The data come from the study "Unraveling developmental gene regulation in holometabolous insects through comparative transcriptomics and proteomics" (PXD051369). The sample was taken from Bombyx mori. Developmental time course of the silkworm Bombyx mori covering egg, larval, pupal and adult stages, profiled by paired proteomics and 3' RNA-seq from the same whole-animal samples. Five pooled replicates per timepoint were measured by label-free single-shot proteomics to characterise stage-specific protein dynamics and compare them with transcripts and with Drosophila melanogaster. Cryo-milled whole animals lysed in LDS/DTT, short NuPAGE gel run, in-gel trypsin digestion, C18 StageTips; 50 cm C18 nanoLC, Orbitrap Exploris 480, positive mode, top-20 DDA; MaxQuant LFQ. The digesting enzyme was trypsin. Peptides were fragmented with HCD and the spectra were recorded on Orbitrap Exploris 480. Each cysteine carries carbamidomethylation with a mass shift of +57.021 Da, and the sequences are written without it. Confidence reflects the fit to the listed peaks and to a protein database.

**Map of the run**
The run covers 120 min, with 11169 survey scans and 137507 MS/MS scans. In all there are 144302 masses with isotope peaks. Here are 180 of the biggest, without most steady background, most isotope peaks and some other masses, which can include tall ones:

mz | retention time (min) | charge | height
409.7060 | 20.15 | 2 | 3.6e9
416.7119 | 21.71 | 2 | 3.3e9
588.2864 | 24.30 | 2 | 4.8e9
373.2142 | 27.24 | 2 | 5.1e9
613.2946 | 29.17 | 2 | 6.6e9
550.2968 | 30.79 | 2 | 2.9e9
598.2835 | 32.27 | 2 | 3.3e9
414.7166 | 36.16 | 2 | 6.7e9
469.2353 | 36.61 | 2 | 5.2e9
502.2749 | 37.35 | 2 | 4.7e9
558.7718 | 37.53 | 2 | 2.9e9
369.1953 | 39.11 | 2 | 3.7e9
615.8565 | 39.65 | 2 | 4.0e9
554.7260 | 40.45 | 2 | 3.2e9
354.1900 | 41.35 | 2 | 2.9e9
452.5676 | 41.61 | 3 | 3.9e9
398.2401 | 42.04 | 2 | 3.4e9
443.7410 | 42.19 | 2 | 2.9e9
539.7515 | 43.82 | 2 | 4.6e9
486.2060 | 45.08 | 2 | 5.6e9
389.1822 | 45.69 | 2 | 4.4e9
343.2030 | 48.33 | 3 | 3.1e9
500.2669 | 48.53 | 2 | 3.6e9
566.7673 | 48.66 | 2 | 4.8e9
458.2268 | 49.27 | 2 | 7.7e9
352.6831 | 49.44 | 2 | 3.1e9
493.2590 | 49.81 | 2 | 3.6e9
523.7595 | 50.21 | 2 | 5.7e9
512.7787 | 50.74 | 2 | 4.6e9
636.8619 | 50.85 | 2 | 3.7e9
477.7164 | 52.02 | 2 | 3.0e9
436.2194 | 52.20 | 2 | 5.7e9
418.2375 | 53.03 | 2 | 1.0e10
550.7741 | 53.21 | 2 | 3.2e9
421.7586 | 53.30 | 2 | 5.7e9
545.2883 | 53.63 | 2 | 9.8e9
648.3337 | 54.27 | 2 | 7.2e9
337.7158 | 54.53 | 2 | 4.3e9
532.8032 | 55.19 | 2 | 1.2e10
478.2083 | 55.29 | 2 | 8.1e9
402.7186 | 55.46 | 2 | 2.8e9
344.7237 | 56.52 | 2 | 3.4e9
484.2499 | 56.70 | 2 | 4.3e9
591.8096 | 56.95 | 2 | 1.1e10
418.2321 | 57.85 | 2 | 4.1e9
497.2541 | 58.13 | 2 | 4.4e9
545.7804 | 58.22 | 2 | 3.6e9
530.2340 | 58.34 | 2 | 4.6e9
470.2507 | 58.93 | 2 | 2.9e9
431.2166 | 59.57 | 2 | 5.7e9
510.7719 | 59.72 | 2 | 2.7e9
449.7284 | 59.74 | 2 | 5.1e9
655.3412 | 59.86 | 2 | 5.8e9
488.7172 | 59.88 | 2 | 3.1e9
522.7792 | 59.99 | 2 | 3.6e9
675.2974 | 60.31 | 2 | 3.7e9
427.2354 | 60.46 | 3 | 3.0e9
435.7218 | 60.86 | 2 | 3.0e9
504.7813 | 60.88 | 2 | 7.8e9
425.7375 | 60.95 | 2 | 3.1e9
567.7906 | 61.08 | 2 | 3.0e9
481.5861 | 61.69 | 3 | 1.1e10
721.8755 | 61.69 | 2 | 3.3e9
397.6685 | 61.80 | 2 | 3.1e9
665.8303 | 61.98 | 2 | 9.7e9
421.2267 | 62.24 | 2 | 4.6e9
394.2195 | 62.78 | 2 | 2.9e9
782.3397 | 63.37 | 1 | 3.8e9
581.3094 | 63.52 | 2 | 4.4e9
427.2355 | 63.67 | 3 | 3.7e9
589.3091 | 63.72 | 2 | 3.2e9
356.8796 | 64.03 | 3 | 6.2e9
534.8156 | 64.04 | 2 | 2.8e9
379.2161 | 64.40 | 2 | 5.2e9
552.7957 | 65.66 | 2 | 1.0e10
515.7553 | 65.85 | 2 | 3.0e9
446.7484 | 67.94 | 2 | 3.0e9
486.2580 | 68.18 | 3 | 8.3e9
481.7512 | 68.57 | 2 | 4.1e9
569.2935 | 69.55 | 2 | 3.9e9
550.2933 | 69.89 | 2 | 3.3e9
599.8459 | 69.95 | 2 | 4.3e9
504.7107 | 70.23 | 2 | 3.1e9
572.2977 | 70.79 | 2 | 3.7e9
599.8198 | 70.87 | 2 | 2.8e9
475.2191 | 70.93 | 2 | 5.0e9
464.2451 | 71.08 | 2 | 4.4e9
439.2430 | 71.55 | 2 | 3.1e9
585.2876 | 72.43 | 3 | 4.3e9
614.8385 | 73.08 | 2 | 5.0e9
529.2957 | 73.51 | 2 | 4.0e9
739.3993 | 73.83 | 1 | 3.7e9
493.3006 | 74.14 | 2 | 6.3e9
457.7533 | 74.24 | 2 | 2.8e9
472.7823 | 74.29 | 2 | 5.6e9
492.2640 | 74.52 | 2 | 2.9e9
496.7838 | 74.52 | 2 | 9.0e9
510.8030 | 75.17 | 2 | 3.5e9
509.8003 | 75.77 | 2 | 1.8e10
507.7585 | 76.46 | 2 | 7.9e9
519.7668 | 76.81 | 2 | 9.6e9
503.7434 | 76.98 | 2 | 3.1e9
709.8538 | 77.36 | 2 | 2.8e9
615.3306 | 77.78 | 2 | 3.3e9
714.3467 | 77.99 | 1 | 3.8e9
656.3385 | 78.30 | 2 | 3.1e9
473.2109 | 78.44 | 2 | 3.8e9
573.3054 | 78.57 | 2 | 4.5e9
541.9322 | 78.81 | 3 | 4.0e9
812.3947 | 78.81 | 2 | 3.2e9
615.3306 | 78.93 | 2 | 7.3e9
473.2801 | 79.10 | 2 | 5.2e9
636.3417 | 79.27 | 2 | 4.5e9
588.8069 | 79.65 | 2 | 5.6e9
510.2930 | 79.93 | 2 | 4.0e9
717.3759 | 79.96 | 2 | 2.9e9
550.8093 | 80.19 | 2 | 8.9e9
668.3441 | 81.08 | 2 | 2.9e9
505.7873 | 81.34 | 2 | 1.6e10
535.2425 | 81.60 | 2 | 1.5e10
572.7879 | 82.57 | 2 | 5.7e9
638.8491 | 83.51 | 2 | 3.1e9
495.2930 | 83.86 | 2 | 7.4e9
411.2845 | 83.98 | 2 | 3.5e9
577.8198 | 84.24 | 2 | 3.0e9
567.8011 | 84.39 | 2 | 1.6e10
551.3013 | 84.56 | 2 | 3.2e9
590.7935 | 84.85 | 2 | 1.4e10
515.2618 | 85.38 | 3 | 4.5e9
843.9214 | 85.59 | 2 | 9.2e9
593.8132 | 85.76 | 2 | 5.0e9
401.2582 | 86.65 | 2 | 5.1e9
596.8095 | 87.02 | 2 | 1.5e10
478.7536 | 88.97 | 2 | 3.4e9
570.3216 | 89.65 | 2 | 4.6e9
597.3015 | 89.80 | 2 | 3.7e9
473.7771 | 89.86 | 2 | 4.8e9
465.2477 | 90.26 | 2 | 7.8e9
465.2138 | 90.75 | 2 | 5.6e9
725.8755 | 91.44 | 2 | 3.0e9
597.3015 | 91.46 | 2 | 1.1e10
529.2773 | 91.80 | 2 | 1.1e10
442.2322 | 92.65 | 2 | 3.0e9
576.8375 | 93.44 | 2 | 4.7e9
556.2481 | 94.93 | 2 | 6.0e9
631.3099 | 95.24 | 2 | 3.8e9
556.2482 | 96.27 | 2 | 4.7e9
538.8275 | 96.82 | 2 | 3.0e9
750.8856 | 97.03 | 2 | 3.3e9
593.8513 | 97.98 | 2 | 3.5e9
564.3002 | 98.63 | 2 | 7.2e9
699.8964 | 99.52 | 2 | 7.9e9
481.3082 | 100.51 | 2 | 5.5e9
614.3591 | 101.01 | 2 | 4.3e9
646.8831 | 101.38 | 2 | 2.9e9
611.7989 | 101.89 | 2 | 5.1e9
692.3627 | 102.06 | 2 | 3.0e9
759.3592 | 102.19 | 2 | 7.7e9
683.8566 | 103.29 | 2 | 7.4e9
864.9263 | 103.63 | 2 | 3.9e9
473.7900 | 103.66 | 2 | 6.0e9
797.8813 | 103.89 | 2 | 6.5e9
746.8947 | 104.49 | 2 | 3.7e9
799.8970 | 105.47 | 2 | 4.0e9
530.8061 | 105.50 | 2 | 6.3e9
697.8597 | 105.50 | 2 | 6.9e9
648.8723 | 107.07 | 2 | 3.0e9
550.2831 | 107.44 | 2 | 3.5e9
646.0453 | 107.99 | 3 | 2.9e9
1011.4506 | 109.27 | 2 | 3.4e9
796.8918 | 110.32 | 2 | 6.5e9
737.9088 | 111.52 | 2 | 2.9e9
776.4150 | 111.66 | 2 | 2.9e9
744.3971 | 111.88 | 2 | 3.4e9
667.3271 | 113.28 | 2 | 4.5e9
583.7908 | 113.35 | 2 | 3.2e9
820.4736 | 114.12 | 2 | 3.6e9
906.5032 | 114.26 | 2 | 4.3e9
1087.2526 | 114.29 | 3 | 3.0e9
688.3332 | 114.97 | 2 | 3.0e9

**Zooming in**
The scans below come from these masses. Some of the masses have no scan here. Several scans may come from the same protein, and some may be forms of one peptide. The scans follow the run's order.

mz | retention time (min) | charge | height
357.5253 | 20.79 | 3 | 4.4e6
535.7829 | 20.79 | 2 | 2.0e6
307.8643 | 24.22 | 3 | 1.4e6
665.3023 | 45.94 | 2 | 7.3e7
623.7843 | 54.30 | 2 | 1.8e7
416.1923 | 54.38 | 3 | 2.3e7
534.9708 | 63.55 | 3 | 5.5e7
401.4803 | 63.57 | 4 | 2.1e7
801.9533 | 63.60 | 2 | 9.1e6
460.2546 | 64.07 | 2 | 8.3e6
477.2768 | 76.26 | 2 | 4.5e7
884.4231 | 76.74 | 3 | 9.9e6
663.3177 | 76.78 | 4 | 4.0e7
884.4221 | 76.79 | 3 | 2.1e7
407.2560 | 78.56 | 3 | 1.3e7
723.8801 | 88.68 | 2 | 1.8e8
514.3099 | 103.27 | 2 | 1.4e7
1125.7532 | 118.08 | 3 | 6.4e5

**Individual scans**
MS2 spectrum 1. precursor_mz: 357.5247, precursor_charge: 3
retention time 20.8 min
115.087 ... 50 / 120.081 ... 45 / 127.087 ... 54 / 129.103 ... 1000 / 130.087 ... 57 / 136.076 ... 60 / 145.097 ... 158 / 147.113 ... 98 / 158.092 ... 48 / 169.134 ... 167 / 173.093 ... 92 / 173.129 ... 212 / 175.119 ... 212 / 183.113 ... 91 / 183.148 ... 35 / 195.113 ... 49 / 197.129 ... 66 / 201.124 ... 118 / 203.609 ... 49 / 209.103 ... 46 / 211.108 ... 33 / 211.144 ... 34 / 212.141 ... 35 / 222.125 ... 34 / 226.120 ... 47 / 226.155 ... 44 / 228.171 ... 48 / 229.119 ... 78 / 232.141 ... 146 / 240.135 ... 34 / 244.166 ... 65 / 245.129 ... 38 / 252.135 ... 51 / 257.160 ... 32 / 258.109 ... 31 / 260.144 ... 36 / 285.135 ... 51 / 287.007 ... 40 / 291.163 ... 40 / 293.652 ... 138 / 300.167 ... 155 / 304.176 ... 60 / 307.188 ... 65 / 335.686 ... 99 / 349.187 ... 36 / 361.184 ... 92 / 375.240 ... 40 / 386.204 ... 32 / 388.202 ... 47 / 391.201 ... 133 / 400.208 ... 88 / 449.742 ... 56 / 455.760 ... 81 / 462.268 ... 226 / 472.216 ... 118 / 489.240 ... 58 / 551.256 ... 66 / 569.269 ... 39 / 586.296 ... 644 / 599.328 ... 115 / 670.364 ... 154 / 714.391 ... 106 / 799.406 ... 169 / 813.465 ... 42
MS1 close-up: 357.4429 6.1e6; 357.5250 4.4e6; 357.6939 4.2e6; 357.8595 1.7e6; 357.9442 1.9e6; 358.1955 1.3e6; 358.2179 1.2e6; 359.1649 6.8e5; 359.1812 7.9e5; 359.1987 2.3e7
What each peak is:
mz,ion
145.097,a2+
158.092,y1-NH3+
173.093,b2+
175.119,y1+
244.166,a3+
257.160,y2-NH3+
291.163,y5-H2O++
300.167,y5++
335.686,y6++
375.240,y3+
391.201,y7-H2O++
400.208,y7++
449.742,y8++
462.268,y4+
599.328,y5+
670.364,y6+
799.406,y7+
Candidate peptides:
1) ATVEAHSTVR | 99%
Likely also present: MKQEPVKPQEGR, charge 4, m/z 357.44; its peaks: y2+ 232.141, b2+ 260.144, y3+ 361.184, b3+ 388.202, y4+ 489.240, y5+ 586.296, y6+ 714.391, y7+ 813.465

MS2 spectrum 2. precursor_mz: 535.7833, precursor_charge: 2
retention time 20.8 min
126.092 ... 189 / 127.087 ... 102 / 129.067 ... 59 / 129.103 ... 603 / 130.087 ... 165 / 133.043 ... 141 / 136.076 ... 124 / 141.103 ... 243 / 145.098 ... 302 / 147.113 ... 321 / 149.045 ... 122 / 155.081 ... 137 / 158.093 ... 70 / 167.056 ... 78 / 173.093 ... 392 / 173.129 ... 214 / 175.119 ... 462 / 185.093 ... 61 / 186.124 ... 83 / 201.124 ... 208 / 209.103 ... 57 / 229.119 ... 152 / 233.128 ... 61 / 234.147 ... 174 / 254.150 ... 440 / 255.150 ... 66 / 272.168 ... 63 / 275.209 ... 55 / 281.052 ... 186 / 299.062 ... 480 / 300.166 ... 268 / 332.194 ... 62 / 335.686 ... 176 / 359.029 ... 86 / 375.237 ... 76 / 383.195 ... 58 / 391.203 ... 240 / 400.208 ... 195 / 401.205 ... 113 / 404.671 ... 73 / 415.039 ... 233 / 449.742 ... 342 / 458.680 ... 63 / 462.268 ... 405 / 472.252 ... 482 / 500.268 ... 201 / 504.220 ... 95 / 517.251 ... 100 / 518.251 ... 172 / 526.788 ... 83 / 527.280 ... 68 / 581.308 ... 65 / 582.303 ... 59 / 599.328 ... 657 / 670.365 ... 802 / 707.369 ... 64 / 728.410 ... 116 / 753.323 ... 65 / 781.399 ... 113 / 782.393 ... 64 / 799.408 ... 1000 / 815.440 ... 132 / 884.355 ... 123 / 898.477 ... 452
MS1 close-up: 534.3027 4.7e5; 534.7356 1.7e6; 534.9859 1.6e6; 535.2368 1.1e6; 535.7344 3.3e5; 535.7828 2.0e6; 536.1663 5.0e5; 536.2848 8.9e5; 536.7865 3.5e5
Same neutral mass as scan 1, in a different charge state and at about the same time. The peaks in common include scan 1's y4+, y5+, y5++, y6+, y6++, y7+, y7++ and y8++.
What each peak is:
mz,ion
145.098,a2+
155.081,b2-H2O+
158.093,y1-NH3+
173.093,b2+
173.129,int. TV-CO
175.119,y1+
201.124,int. TV
209.103,int. AH
229.119,int. VE
254.150,b3-H2O+
300.166,y5++
335.686,y6++
375.237,y3+
383.195,b4-H2O+
391.203,y7-H2O++
400.208,y7++
401.205,b4+
449.742,y8++
462.268,y4+
500.268,y9++
582.303,y5-NH3+
599.328,y5+
670.365,y6+
781.399,y7-H2O+
799.408,y7+
898.477,y8+
Candidate peptides:
1) ATVEAHSTVR | 99%

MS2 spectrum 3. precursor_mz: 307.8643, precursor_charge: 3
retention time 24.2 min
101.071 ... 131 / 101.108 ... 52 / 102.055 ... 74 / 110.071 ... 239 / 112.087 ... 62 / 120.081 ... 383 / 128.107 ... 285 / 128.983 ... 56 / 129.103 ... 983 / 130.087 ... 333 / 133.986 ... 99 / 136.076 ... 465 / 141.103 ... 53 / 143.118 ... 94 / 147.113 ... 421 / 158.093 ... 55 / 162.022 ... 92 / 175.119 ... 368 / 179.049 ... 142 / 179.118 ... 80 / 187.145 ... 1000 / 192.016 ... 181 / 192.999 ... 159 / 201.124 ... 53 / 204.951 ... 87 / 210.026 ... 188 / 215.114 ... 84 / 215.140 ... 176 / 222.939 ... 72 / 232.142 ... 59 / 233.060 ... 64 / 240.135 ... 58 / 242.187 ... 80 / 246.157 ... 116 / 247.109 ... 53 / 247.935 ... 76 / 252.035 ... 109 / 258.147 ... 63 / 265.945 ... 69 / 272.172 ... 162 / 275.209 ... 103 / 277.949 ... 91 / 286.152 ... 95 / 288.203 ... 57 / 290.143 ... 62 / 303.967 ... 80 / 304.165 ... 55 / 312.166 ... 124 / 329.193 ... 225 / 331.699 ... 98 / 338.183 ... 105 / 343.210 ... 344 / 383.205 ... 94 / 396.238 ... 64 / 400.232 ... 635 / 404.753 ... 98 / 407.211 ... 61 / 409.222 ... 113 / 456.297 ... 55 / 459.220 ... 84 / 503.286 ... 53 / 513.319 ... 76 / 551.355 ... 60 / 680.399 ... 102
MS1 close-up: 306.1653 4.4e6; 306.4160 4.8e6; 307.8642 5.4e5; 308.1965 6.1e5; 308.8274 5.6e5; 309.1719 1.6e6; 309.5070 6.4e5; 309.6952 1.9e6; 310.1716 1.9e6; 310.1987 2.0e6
What each peak is:
mz,ion
101.108,immonium K
102.055,immonium E
129.103,y1-H2O+
130.087,y1-NH3+
136.076,immonium Y
147.113,y1+
242.187,b2+
275.209,y2+
331.699,y5-H2O++
396.238,y6-NH3++
404.753,y6++
551.355,y4+
680.399,y5+
Candidate peptides:
1) LKEYLKK | 75%

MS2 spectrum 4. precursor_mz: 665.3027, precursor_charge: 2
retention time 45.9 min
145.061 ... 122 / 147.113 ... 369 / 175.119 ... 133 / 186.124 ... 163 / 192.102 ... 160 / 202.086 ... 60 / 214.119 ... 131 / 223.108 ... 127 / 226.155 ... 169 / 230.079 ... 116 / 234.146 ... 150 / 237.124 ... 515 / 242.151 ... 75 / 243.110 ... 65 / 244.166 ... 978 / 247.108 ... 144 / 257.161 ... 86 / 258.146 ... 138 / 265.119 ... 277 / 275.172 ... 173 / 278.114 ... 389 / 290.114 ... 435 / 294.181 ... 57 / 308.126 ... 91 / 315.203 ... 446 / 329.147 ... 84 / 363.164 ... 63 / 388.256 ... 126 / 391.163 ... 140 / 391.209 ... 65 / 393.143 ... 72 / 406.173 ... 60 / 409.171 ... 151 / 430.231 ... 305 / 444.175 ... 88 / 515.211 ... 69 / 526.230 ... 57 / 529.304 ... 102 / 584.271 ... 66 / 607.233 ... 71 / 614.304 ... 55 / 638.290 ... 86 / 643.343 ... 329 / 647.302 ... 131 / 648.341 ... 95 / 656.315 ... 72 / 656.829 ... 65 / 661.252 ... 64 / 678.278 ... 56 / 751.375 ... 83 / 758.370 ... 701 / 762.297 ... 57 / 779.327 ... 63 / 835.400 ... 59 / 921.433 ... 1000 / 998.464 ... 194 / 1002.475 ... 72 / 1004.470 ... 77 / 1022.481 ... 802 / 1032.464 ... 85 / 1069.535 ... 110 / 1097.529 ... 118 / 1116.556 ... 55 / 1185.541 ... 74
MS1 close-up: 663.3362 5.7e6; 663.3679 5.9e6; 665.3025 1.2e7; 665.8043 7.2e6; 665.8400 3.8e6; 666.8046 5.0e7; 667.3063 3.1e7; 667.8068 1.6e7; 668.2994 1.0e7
What each peak is:
mz,ion
145.061,b2+
147.113,y1+
186.124,int. NV-CO
214.119,int. NV
226.155,y2-H2O+
230.079,int. DN
237.124,int. YT-CO
244.166,y2+
247.108,int. YT-H2O
265.119,int. YT
290.114,b3-H2O+
308.126,b3+
315.203,y3+
329.147,int. DNV
391.163,b4-H2O+
393.143,int. YDN
409.171,b4+
430.231,y4+
444.175,int. DNVD
529.304,y5+
584.271,y10-H2O++
643.343,y6+
758.370,y7+
921.433,y8+
1004.470,y9-H2O+
1022.481,y9+
1185.541,y10+
Candidate peptides:
1) GSYTYDNVDAPK | 99%

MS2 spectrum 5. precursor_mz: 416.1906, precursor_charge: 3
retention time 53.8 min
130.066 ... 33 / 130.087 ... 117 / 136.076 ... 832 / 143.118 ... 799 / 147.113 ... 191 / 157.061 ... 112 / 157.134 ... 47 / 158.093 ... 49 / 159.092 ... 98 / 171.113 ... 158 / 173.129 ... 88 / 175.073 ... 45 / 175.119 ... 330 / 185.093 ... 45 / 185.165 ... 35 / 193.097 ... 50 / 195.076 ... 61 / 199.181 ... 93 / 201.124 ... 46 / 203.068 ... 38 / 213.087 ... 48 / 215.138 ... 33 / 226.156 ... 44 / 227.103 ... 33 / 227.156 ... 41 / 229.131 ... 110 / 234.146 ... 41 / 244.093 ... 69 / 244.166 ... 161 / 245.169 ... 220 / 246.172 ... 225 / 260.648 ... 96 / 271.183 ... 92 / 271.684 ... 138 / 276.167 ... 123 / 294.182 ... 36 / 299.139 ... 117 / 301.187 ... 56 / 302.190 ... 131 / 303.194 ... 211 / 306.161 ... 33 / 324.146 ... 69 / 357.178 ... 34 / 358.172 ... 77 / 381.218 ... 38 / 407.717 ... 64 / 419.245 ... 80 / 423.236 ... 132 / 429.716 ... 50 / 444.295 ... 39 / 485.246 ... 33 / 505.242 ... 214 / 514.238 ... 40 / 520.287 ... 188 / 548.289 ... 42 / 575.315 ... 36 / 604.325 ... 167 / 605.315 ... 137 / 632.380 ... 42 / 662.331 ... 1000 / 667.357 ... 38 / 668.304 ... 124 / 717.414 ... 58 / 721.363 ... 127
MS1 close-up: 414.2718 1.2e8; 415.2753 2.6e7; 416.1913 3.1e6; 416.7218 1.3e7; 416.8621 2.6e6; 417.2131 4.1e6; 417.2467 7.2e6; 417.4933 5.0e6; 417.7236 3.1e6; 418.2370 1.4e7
What each peak is:
mz,ion
158.093,y1-NH3+
159.092,immonium W
175.073,a2+
175.119,y1+
203.068,b2+
260.648,y4++
276.167,y2+
423.236,y3+
429.716,y7++
514.238,y8-NH3++
520.287,y4+
721.363,y6+
Candidate peptides:
1) SDWHSNPFTR | 99%

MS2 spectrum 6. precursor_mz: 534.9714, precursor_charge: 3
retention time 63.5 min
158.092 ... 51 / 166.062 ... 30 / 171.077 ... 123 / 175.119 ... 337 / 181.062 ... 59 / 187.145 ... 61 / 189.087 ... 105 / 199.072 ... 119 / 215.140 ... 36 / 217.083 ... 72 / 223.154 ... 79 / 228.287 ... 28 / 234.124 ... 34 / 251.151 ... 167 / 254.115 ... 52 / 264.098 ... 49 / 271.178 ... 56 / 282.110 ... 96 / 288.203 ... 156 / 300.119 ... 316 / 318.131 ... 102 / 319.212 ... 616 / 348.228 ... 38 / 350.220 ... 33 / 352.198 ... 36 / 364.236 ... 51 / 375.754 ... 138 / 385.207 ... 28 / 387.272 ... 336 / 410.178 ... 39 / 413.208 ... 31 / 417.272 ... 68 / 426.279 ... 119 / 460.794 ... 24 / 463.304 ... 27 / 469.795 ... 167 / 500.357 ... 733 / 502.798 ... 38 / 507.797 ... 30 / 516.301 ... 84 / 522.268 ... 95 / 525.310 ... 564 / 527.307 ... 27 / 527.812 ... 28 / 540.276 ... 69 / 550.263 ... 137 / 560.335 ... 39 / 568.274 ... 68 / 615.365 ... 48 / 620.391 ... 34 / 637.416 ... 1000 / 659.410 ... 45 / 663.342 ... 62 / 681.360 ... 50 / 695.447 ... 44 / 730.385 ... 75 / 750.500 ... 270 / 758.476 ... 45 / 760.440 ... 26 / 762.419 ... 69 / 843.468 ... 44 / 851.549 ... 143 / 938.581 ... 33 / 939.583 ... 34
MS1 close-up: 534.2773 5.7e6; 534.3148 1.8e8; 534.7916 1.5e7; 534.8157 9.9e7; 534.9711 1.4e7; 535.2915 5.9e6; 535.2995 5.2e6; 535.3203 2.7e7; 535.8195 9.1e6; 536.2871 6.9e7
What each peak is:
mz,ion
158.092,y1-NH3+
175.119,y1+
223.154,a2+
251.151,b2+
364.236,b3+
527.307,y10++
527.812,y10++ isotope
615.365,y6+
730.385,y7+
760.440,b7+
843.468,y8+
Candidate peptides:
1) IHLGEPLLDSAGKPR | 90%

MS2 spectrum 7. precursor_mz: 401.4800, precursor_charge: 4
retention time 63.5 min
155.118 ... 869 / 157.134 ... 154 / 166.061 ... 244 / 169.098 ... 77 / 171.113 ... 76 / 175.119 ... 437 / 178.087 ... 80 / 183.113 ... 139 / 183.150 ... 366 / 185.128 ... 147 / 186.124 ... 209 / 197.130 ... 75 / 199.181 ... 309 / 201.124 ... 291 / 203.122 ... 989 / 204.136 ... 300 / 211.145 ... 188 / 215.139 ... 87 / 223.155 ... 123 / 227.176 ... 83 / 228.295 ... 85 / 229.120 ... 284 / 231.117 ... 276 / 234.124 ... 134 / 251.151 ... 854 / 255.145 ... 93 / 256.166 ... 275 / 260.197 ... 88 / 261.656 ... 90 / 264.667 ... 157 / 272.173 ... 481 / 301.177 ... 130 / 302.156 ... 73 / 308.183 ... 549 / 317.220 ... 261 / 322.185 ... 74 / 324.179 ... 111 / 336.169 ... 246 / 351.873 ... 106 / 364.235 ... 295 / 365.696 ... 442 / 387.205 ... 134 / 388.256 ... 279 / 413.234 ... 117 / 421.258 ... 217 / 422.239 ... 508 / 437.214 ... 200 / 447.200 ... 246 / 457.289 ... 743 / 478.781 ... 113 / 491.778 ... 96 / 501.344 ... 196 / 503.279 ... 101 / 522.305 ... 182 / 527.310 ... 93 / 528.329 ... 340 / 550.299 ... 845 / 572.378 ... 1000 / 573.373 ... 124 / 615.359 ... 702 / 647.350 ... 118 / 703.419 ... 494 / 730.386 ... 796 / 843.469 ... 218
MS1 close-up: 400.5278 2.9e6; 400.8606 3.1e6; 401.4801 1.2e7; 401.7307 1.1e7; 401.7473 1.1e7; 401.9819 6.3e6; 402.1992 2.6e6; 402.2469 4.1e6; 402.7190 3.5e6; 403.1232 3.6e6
Same neutral mass as scan 6, in a different charge state and at about the same time. Shared peaks include scan 6's b2+, b3+, y1+, y6+, y7+, y8+ and y10++.
What each peak is:
mz,ion
171.113,int. LG
175.119,y1+
183.150,int. PL-CO
186.124,int. GK
199.181,int. LL-CO
201.124,int. LD-CO
211.145,int. PL
223.155,a2+
227.176,int. LL
229.120,int. LD
251.151,b2+
255.145,y2-NH3+
264.667,y5++
272.173,y2+
308.183,y6++
324.179,b6++
351.873,y10+++
364.235,b3+
365.696,y7++
413.234,y8-H2O++
421.258,b4+
422.239,y8++
437.214,int. HLGE
457.289,y4+
478.781,y9++
522.305,a5+
527.310,y10++
528.329,y5+
550.299,b5+
615.359,y6+
647.350,b6+
730.386,y7+
843.469,y8+
Candidate peptides:
1) IHLGEPLLDSAGKPR | 99%
Likely also present: VMAIALGK, charge 2, m/z 401.75; its peaks: y2+ 204.136, b2+ 231.117, b3+ 302.156, y3+ 317.220, y4+ 388.256, y5+ 501.344, y6+ 572.378, y7+ 703.419

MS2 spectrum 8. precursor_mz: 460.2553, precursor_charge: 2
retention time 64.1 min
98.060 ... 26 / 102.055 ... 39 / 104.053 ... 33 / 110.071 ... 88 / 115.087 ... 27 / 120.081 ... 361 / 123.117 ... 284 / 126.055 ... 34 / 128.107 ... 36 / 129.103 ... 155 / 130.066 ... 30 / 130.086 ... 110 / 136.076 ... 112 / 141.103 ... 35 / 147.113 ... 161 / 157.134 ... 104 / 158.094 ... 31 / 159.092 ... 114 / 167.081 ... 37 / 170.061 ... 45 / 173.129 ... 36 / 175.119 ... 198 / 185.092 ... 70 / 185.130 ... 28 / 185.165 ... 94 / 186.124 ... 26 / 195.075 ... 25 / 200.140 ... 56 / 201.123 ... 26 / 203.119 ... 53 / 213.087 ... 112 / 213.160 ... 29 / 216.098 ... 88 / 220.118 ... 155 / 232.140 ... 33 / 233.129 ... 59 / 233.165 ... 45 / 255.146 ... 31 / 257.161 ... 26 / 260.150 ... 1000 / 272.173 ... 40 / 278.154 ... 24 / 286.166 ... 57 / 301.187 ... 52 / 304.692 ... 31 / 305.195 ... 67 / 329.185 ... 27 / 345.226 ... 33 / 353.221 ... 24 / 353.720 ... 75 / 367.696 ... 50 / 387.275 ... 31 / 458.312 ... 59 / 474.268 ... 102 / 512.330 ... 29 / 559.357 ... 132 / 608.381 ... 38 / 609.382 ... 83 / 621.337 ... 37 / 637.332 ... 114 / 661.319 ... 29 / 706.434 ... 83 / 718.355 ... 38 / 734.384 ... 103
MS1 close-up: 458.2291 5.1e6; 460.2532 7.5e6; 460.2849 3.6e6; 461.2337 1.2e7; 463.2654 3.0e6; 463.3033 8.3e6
What each peak is:
mz,ion
102.055,immonium E
136.076,immonium Y
157.134,a2+
158.094,y1-NH3+
175.119,y1+
185.130,b2+
232.140,y2+
345.226,y3+
367.696,y6++
474.268,y4+
637.332,y5+
734.384,y6+
Candidate peptides:
1) ALPYELGR isolated at M+1 | 90%

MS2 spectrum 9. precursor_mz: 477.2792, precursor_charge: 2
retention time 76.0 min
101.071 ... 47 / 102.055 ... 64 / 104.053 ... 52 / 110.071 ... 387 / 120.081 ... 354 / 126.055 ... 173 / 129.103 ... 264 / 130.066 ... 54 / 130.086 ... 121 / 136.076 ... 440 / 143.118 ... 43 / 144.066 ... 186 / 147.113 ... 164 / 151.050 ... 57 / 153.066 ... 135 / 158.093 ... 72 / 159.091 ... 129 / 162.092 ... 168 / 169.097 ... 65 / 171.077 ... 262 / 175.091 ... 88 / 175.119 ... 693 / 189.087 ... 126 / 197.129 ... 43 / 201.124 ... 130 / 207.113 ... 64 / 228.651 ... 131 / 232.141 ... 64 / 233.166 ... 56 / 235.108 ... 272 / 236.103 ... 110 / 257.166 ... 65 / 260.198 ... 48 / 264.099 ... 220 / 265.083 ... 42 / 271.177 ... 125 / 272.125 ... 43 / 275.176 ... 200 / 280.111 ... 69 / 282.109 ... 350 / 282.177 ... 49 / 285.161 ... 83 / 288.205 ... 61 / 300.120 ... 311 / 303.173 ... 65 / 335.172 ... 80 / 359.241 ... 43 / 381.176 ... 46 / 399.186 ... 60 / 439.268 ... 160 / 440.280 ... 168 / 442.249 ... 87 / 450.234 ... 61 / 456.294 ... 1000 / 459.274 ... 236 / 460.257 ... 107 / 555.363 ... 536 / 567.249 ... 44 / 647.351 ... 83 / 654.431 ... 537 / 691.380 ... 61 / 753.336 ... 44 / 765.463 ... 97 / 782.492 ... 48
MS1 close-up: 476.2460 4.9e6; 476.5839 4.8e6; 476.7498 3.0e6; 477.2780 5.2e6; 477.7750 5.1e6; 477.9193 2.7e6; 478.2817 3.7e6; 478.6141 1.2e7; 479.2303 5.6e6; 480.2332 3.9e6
What each peak is:
mz,ion
101.071,immonium Q
102.055,immonium E
158.093,y1-NH3+
171.077,b1+
175.119,y1+
271.177,y2-NH3+
272.125,a2+
282.109,b2-H2O+
288.205,y2+
300.120,b2+
Candidate peptides:
1) [Acetyl]-QERPLIR | 90%

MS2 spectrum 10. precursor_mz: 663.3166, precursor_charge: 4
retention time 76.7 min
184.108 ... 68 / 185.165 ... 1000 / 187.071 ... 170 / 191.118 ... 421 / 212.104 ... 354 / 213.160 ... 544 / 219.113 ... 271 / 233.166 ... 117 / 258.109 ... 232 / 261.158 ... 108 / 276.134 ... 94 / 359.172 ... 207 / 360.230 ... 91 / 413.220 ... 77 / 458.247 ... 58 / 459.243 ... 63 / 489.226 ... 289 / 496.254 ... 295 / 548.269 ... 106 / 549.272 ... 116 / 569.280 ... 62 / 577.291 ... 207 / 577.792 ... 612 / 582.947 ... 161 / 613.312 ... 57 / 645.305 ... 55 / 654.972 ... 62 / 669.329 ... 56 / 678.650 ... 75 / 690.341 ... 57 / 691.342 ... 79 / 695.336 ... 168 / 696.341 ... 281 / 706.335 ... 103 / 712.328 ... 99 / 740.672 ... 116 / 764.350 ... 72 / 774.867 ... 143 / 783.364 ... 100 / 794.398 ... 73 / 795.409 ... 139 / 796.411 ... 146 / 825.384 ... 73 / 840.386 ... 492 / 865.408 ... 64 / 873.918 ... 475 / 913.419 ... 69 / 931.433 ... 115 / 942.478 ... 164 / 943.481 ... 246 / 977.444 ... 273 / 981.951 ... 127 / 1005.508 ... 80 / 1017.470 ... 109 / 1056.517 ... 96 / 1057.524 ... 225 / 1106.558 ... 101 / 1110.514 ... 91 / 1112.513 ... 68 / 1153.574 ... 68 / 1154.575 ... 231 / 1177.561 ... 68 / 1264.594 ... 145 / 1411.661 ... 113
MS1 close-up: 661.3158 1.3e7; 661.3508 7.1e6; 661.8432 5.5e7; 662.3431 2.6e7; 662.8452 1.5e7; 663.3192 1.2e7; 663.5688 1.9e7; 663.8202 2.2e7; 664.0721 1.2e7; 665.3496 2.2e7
What each peak is:
mz,ion
185.165,a2+
187.071,int. GE
191.118,int. FA-CO
213.160,b2+
219.113,int. FA
233.166,int. LF-CO
258.109,int. AGE
261.158,int. LF
276.134,int. FAG
360.230,b3+
489.226,y9++
496.254,y4+
582.947,y16+++
654.972,y18+++
678.650,y19+++
706.335,y13++
712.328,y6+
740.672,y21+++
764.350,y22+++
774.867,y14++
783.364,y7+
825.384,y15++
840.386,y8+
865.408,y16-NH3++
873.918,y16++
931.433,y17++
977.444,y9+
981.951,y18++
1017.470,y19++
1177.561,y11+
1264.594,y12+
1411.661,y13+
Candidate peptides:
1) VLFAGEATDPTHFSTVHGATDTGYR | 99%

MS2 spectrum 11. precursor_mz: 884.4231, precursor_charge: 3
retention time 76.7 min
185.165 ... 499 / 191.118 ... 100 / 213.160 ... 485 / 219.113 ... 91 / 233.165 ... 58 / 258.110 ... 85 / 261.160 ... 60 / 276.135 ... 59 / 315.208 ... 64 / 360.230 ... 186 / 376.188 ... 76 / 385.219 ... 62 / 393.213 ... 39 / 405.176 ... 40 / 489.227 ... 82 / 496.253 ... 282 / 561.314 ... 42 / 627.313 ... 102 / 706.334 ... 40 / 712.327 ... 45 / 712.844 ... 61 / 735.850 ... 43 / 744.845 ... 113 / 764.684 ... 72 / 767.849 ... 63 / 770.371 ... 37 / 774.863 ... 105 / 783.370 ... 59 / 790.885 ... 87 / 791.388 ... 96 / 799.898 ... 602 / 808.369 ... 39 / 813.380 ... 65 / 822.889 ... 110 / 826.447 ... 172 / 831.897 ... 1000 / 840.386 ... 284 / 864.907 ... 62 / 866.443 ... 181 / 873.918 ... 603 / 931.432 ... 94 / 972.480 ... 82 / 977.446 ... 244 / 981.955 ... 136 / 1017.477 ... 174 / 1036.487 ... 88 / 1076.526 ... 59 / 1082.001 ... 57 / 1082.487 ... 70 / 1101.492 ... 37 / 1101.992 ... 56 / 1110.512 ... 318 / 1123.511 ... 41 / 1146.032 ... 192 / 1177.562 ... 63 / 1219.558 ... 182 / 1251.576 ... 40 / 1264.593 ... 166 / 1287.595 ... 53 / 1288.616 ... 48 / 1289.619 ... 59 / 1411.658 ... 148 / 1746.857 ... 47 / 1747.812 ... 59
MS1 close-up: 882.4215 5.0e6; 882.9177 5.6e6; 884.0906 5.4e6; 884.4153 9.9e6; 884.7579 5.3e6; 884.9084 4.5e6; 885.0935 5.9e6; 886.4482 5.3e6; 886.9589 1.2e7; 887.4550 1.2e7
What each peak is:
mz,ion
185.165,a2+
191.118,int. FA-CO
213.160,b2+
219.113,int. FA
233.165,int. LF-CO
258.110,int. AGE
261.160,int. LF
276.135,int. FAG
360.230,b3+
405.176,int. FAGE
489.227,y9++
496.253,y4+
706.334,y13++
712.327,y6+
774.863,y14++
783.370,y7+
813.380,y23+++
840.386,y8+
864.907,y16-H2O++
873.918,y16++
931.432,y17++
977.446,y9+
981.955,y18++
1017.477,y19++
1076.526,y10+
1082.001,y20++
1101.492,y21-H2O++
1101.992,y21-NH3++
1110.512,y21++
1146.032,y22++
1177.562,y11+
1219.558,y23++
1264.593,y12+
1411.658,y13+
Candidate peptides:
1) VLFAGEATDPTHFSTVHGATDTGYR isolated at M+1 | 99%

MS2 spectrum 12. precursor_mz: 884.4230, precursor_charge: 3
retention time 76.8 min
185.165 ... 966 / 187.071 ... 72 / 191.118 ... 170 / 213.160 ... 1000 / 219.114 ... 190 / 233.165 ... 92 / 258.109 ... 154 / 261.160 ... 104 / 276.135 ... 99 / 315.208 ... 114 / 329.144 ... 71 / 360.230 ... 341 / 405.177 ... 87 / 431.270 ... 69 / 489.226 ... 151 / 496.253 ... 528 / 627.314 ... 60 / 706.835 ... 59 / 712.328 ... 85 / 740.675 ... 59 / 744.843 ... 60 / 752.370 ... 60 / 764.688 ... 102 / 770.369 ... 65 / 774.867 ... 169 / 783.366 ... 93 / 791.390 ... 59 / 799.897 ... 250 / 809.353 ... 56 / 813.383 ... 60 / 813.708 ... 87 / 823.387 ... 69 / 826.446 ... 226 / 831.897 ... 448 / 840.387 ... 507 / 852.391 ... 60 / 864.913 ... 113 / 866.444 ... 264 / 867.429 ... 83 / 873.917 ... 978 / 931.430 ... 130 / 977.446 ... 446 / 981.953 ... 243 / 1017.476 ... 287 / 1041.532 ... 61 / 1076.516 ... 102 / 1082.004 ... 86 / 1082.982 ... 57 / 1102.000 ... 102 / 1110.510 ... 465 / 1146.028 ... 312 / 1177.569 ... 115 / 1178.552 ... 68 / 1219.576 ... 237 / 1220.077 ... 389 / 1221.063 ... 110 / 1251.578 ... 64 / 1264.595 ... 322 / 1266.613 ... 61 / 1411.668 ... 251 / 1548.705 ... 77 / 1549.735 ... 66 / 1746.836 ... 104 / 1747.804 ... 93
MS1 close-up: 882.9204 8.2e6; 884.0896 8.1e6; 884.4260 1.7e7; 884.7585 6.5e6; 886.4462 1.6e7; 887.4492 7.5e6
What each peak is:
mz,ion
185.165,a2+
187.071,int. GE
191.118,int. FA-CO
213.160,b2+
219.114,int. FA
233.165,int. LF-CO
258.109,int. AGE
261.160,int. LF
276.135,int. FAG
329.144,int. AGEA
360.230,b3+
405.177,int. FAGE
431.270,b4+
489.226,y9++
496.253,y4+
712.328,y6+
774.867,y14++
783.366,y7+
840.387,y8+
864.913,y16-H2O++
873.917,y16++
931.430,y17++
977.446,y9+
981.953,y18++
1017.476,y19++
1076.516,y10+
1082.004,y20++
1102.000,y21-NH3++
1110.510,y21++
1146.028,y22++
1177.569,y11+
1264.595,y12+
1411.668,y13+
1746.836,y16+
Candidate peptides:
1) VLFAGEATDPTHFSTVHGATDTGYR isolated at M+1 | 99%

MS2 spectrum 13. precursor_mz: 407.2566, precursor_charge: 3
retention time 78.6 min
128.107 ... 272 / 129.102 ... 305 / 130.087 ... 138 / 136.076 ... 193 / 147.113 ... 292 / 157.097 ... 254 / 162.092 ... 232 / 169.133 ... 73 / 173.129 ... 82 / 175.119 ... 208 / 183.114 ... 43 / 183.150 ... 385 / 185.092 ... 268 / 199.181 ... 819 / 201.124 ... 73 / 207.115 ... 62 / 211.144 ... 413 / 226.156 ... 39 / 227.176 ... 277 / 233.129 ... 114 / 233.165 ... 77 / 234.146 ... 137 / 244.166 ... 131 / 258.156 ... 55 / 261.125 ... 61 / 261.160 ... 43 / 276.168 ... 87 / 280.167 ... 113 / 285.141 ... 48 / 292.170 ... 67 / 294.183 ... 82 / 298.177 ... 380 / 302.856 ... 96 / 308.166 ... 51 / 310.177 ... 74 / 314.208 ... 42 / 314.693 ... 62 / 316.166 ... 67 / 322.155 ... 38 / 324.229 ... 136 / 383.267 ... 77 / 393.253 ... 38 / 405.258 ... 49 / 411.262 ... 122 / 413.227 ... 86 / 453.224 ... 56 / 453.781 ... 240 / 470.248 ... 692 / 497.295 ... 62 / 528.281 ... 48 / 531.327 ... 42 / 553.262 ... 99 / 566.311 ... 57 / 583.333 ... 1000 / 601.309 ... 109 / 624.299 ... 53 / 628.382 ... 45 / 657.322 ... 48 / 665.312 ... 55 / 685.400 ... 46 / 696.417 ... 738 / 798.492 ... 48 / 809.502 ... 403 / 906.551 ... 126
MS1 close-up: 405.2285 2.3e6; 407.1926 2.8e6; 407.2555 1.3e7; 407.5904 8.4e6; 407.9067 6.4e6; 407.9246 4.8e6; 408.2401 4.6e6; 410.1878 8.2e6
What each peak is:
mz,ion
157.097,int. SP-CO
173.129,int. LS-CO
175.119,y1+
183.114,int. LS-H2O
183.150,int. PL-CO
185.092,int. SP
199.181,a2+
201.124,int. LS
207.115,y3++
211.144,int. PL
227.176,b2+
258.156,y2-H2O+
276.168,y2+
280.167,int. LSP-H2O
292.170,y5++
298.177,int. LSP
302.856,y8+++
314.208,b3+
324.229,int. PLI
383.267,a4+
393.253,b4-H2O+
405.258,y7++
411.262,b4+
413.227,y3+
453.224,y4-NH3+
453.781,y8++
470.248,y4+
497.295,y9++
566.311,y5-NH3+
583.333,y5+
696.417,y6+
809.502,y7+
906.551,y8+
Candidate peptides:
1) ILSPLILGHTR | 99%

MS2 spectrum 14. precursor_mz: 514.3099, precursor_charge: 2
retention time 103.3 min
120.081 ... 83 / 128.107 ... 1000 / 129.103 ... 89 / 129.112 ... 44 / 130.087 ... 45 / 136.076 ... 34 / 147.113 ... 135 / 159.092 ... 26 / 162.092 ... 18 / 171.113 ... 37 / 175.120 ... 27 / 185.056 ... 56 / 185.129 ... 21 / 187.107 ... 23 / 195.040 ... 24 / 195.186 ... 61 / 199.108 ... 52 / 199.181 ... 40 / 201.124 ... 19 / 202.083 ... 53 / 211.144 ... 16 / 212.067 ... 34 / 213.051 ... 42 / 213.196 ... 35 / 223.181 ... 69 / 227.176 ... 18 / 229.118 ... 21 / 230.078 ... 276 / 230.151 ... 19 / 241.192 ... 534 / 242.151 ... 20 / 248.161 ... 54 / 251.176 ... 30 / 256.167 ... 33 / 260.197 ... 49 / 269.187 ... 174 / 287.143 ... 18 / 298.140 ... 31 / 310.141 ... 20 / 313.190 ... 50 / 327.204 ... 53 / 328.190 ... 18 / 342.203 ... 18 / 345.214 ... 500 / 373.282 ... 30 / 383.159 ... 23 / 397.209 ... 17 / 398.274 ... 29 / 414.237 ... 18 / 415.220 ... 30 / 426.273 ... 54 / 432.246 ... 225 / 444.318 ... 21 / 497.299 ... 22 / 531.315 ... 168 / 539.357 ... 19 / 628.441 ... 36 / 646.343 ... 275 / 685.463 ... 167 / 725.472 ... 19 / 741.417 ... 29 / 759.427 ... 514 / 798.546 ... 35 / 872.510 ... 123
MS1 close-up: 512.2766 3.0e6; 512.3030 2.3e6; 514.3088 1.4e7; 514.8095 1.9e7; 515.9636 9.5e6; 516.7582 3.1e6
What each peak is:
mz,ion
129.103,y1-H2O+
130.087,y1-NH3+
147.113,y1+
202.083,a2+
212.067,b2-H2O+
213.051,b2-NH3+
230.078,b2+
260.197,y2+
373.282,y3+
383.159,b4-NH3+
444.318,y4+
628.441,y6+
685.463,y7+
798.546,y8+
Candidate peptides:
1) DNIGLAALLK | 99%

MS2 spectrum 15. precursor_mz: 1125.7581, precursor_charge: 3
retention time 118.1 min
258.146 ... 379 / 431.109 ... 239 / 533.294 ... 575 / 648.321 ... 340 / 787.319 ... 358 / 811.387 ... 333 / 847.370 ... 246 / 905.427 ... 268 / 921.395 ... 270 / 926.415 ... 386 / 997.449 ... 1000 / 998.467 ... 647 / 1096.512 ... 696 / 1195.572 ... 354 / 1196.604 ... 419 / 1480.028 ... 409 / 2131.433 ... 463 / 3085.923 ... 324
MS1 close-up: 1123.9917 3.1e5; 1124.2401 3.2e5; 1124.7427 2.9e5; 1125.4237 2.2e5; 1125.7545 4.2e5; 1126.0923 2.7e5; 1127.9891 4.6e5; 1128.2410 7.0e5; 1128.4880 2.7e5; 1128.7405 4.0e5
What each peak is: none made
Candidate peptides: none found

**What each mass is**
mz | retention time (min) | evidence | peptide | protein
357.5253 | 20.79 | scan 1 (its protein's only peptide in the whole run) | ATVEAHSTVR | Cation-transporting ATPase (A0A8R2M870) (rests on one peptide)
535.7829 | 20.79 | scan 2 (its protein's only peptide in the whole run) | ATVEAHSTVR | Cation-transporting ATPase (A0A8R2M870) (rests on one peptide)
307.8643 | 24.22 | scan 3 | LKEYLKK (uncertain) | -
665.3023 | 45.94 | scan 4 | GSYTYDNVDAPK | Amine oxidase domain-containing protein (A0A8R2QVW2)
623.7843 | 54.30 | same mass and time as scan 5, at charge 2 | SDWHSNPFTR | Amine oxidase domain-containing protein (A0A8R2QVW2)
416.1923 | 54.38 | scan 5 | SDWHSNPFTR | Amine oxidase domain-containing protein (A0A8R2QVW2)
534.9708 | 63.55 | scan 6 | IHLGEPLLDSAGKPR | Amine oxidase domain-containing protein (A0A8R2QVW2)
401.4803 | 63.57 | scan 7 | IHLGEPLLDSAGKPR | Amine oxidase domain-containing protein (A0A8R2QVW2)
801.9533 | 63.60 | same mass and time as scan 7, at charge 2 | IHLGEPLLDSAGKPR | Amine oxidase domain-containing protein (A0A8R2QVW2)
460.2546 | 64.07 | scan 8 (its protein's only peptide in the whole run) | ALPYELGR isolated at M+1 | poly(A)-specific ribonuclease (A0A8R2GCE3) (rests on one peptide)
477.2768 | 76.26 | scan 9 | [Acetyl]-QERPLIR | Resistance to inhibitors of cholinesterase protein 3 N-terminal domain-containing protein (A0A8R2M5W1)
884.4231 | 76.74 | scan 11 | VLFAGEATDPTHFSTVHGATDTGYR isolated at M+1 | Amine oxidase domain-containing protein (A0A8R2QVW2)
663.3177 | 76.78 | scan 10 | VLFAGEATDPTHFSTVHGATDTGYR | Amine oxidase domain-containing protein (A0A8R2QVW2)
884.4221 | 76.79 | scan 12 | VLFAGEATDPTHFSTVHGATDTGYR isolated at M+1 | Amine oxidase domain-containing protein (A0A8R2QVW2)
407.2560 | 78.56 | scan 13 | ILSPLILGHTR | Resistance to inhibitors of cholinesterase protein 3 N-terminal domain-containing protein (A0A8R2M5W1)
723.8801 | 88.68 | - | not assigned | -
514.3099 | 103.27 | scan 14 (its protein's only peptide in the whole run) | DNIGLAALLK | poly(A)-specific ribonuclease (A0A8R2GCE3) (rests on one peptide)
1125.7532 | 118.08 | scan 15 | not assigned | -

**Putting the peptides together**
- Scans 4, 5, 6, 7, 10, 11 and 12: 4 peptides of Amine oxidase domain-containing protein (A0A8R2QVW2). These scans cover residues 407-428 and 434-473 of its 485 residues.
- Scans 8 and 14: 2 peptides of poly(A)-specific ribonuclease (A0A8R2GCE3). These scans cover residues 112-119 and 320-329 of its 546 residues.
- Scans 9 and 13: 2 peptides of Resistance to inhibitors of cholinesterase protein 3 N-terminal domain-containing protein (A0A8R2M5W1). These scans cover residues 30-40 and 161-167 of its 712 residues.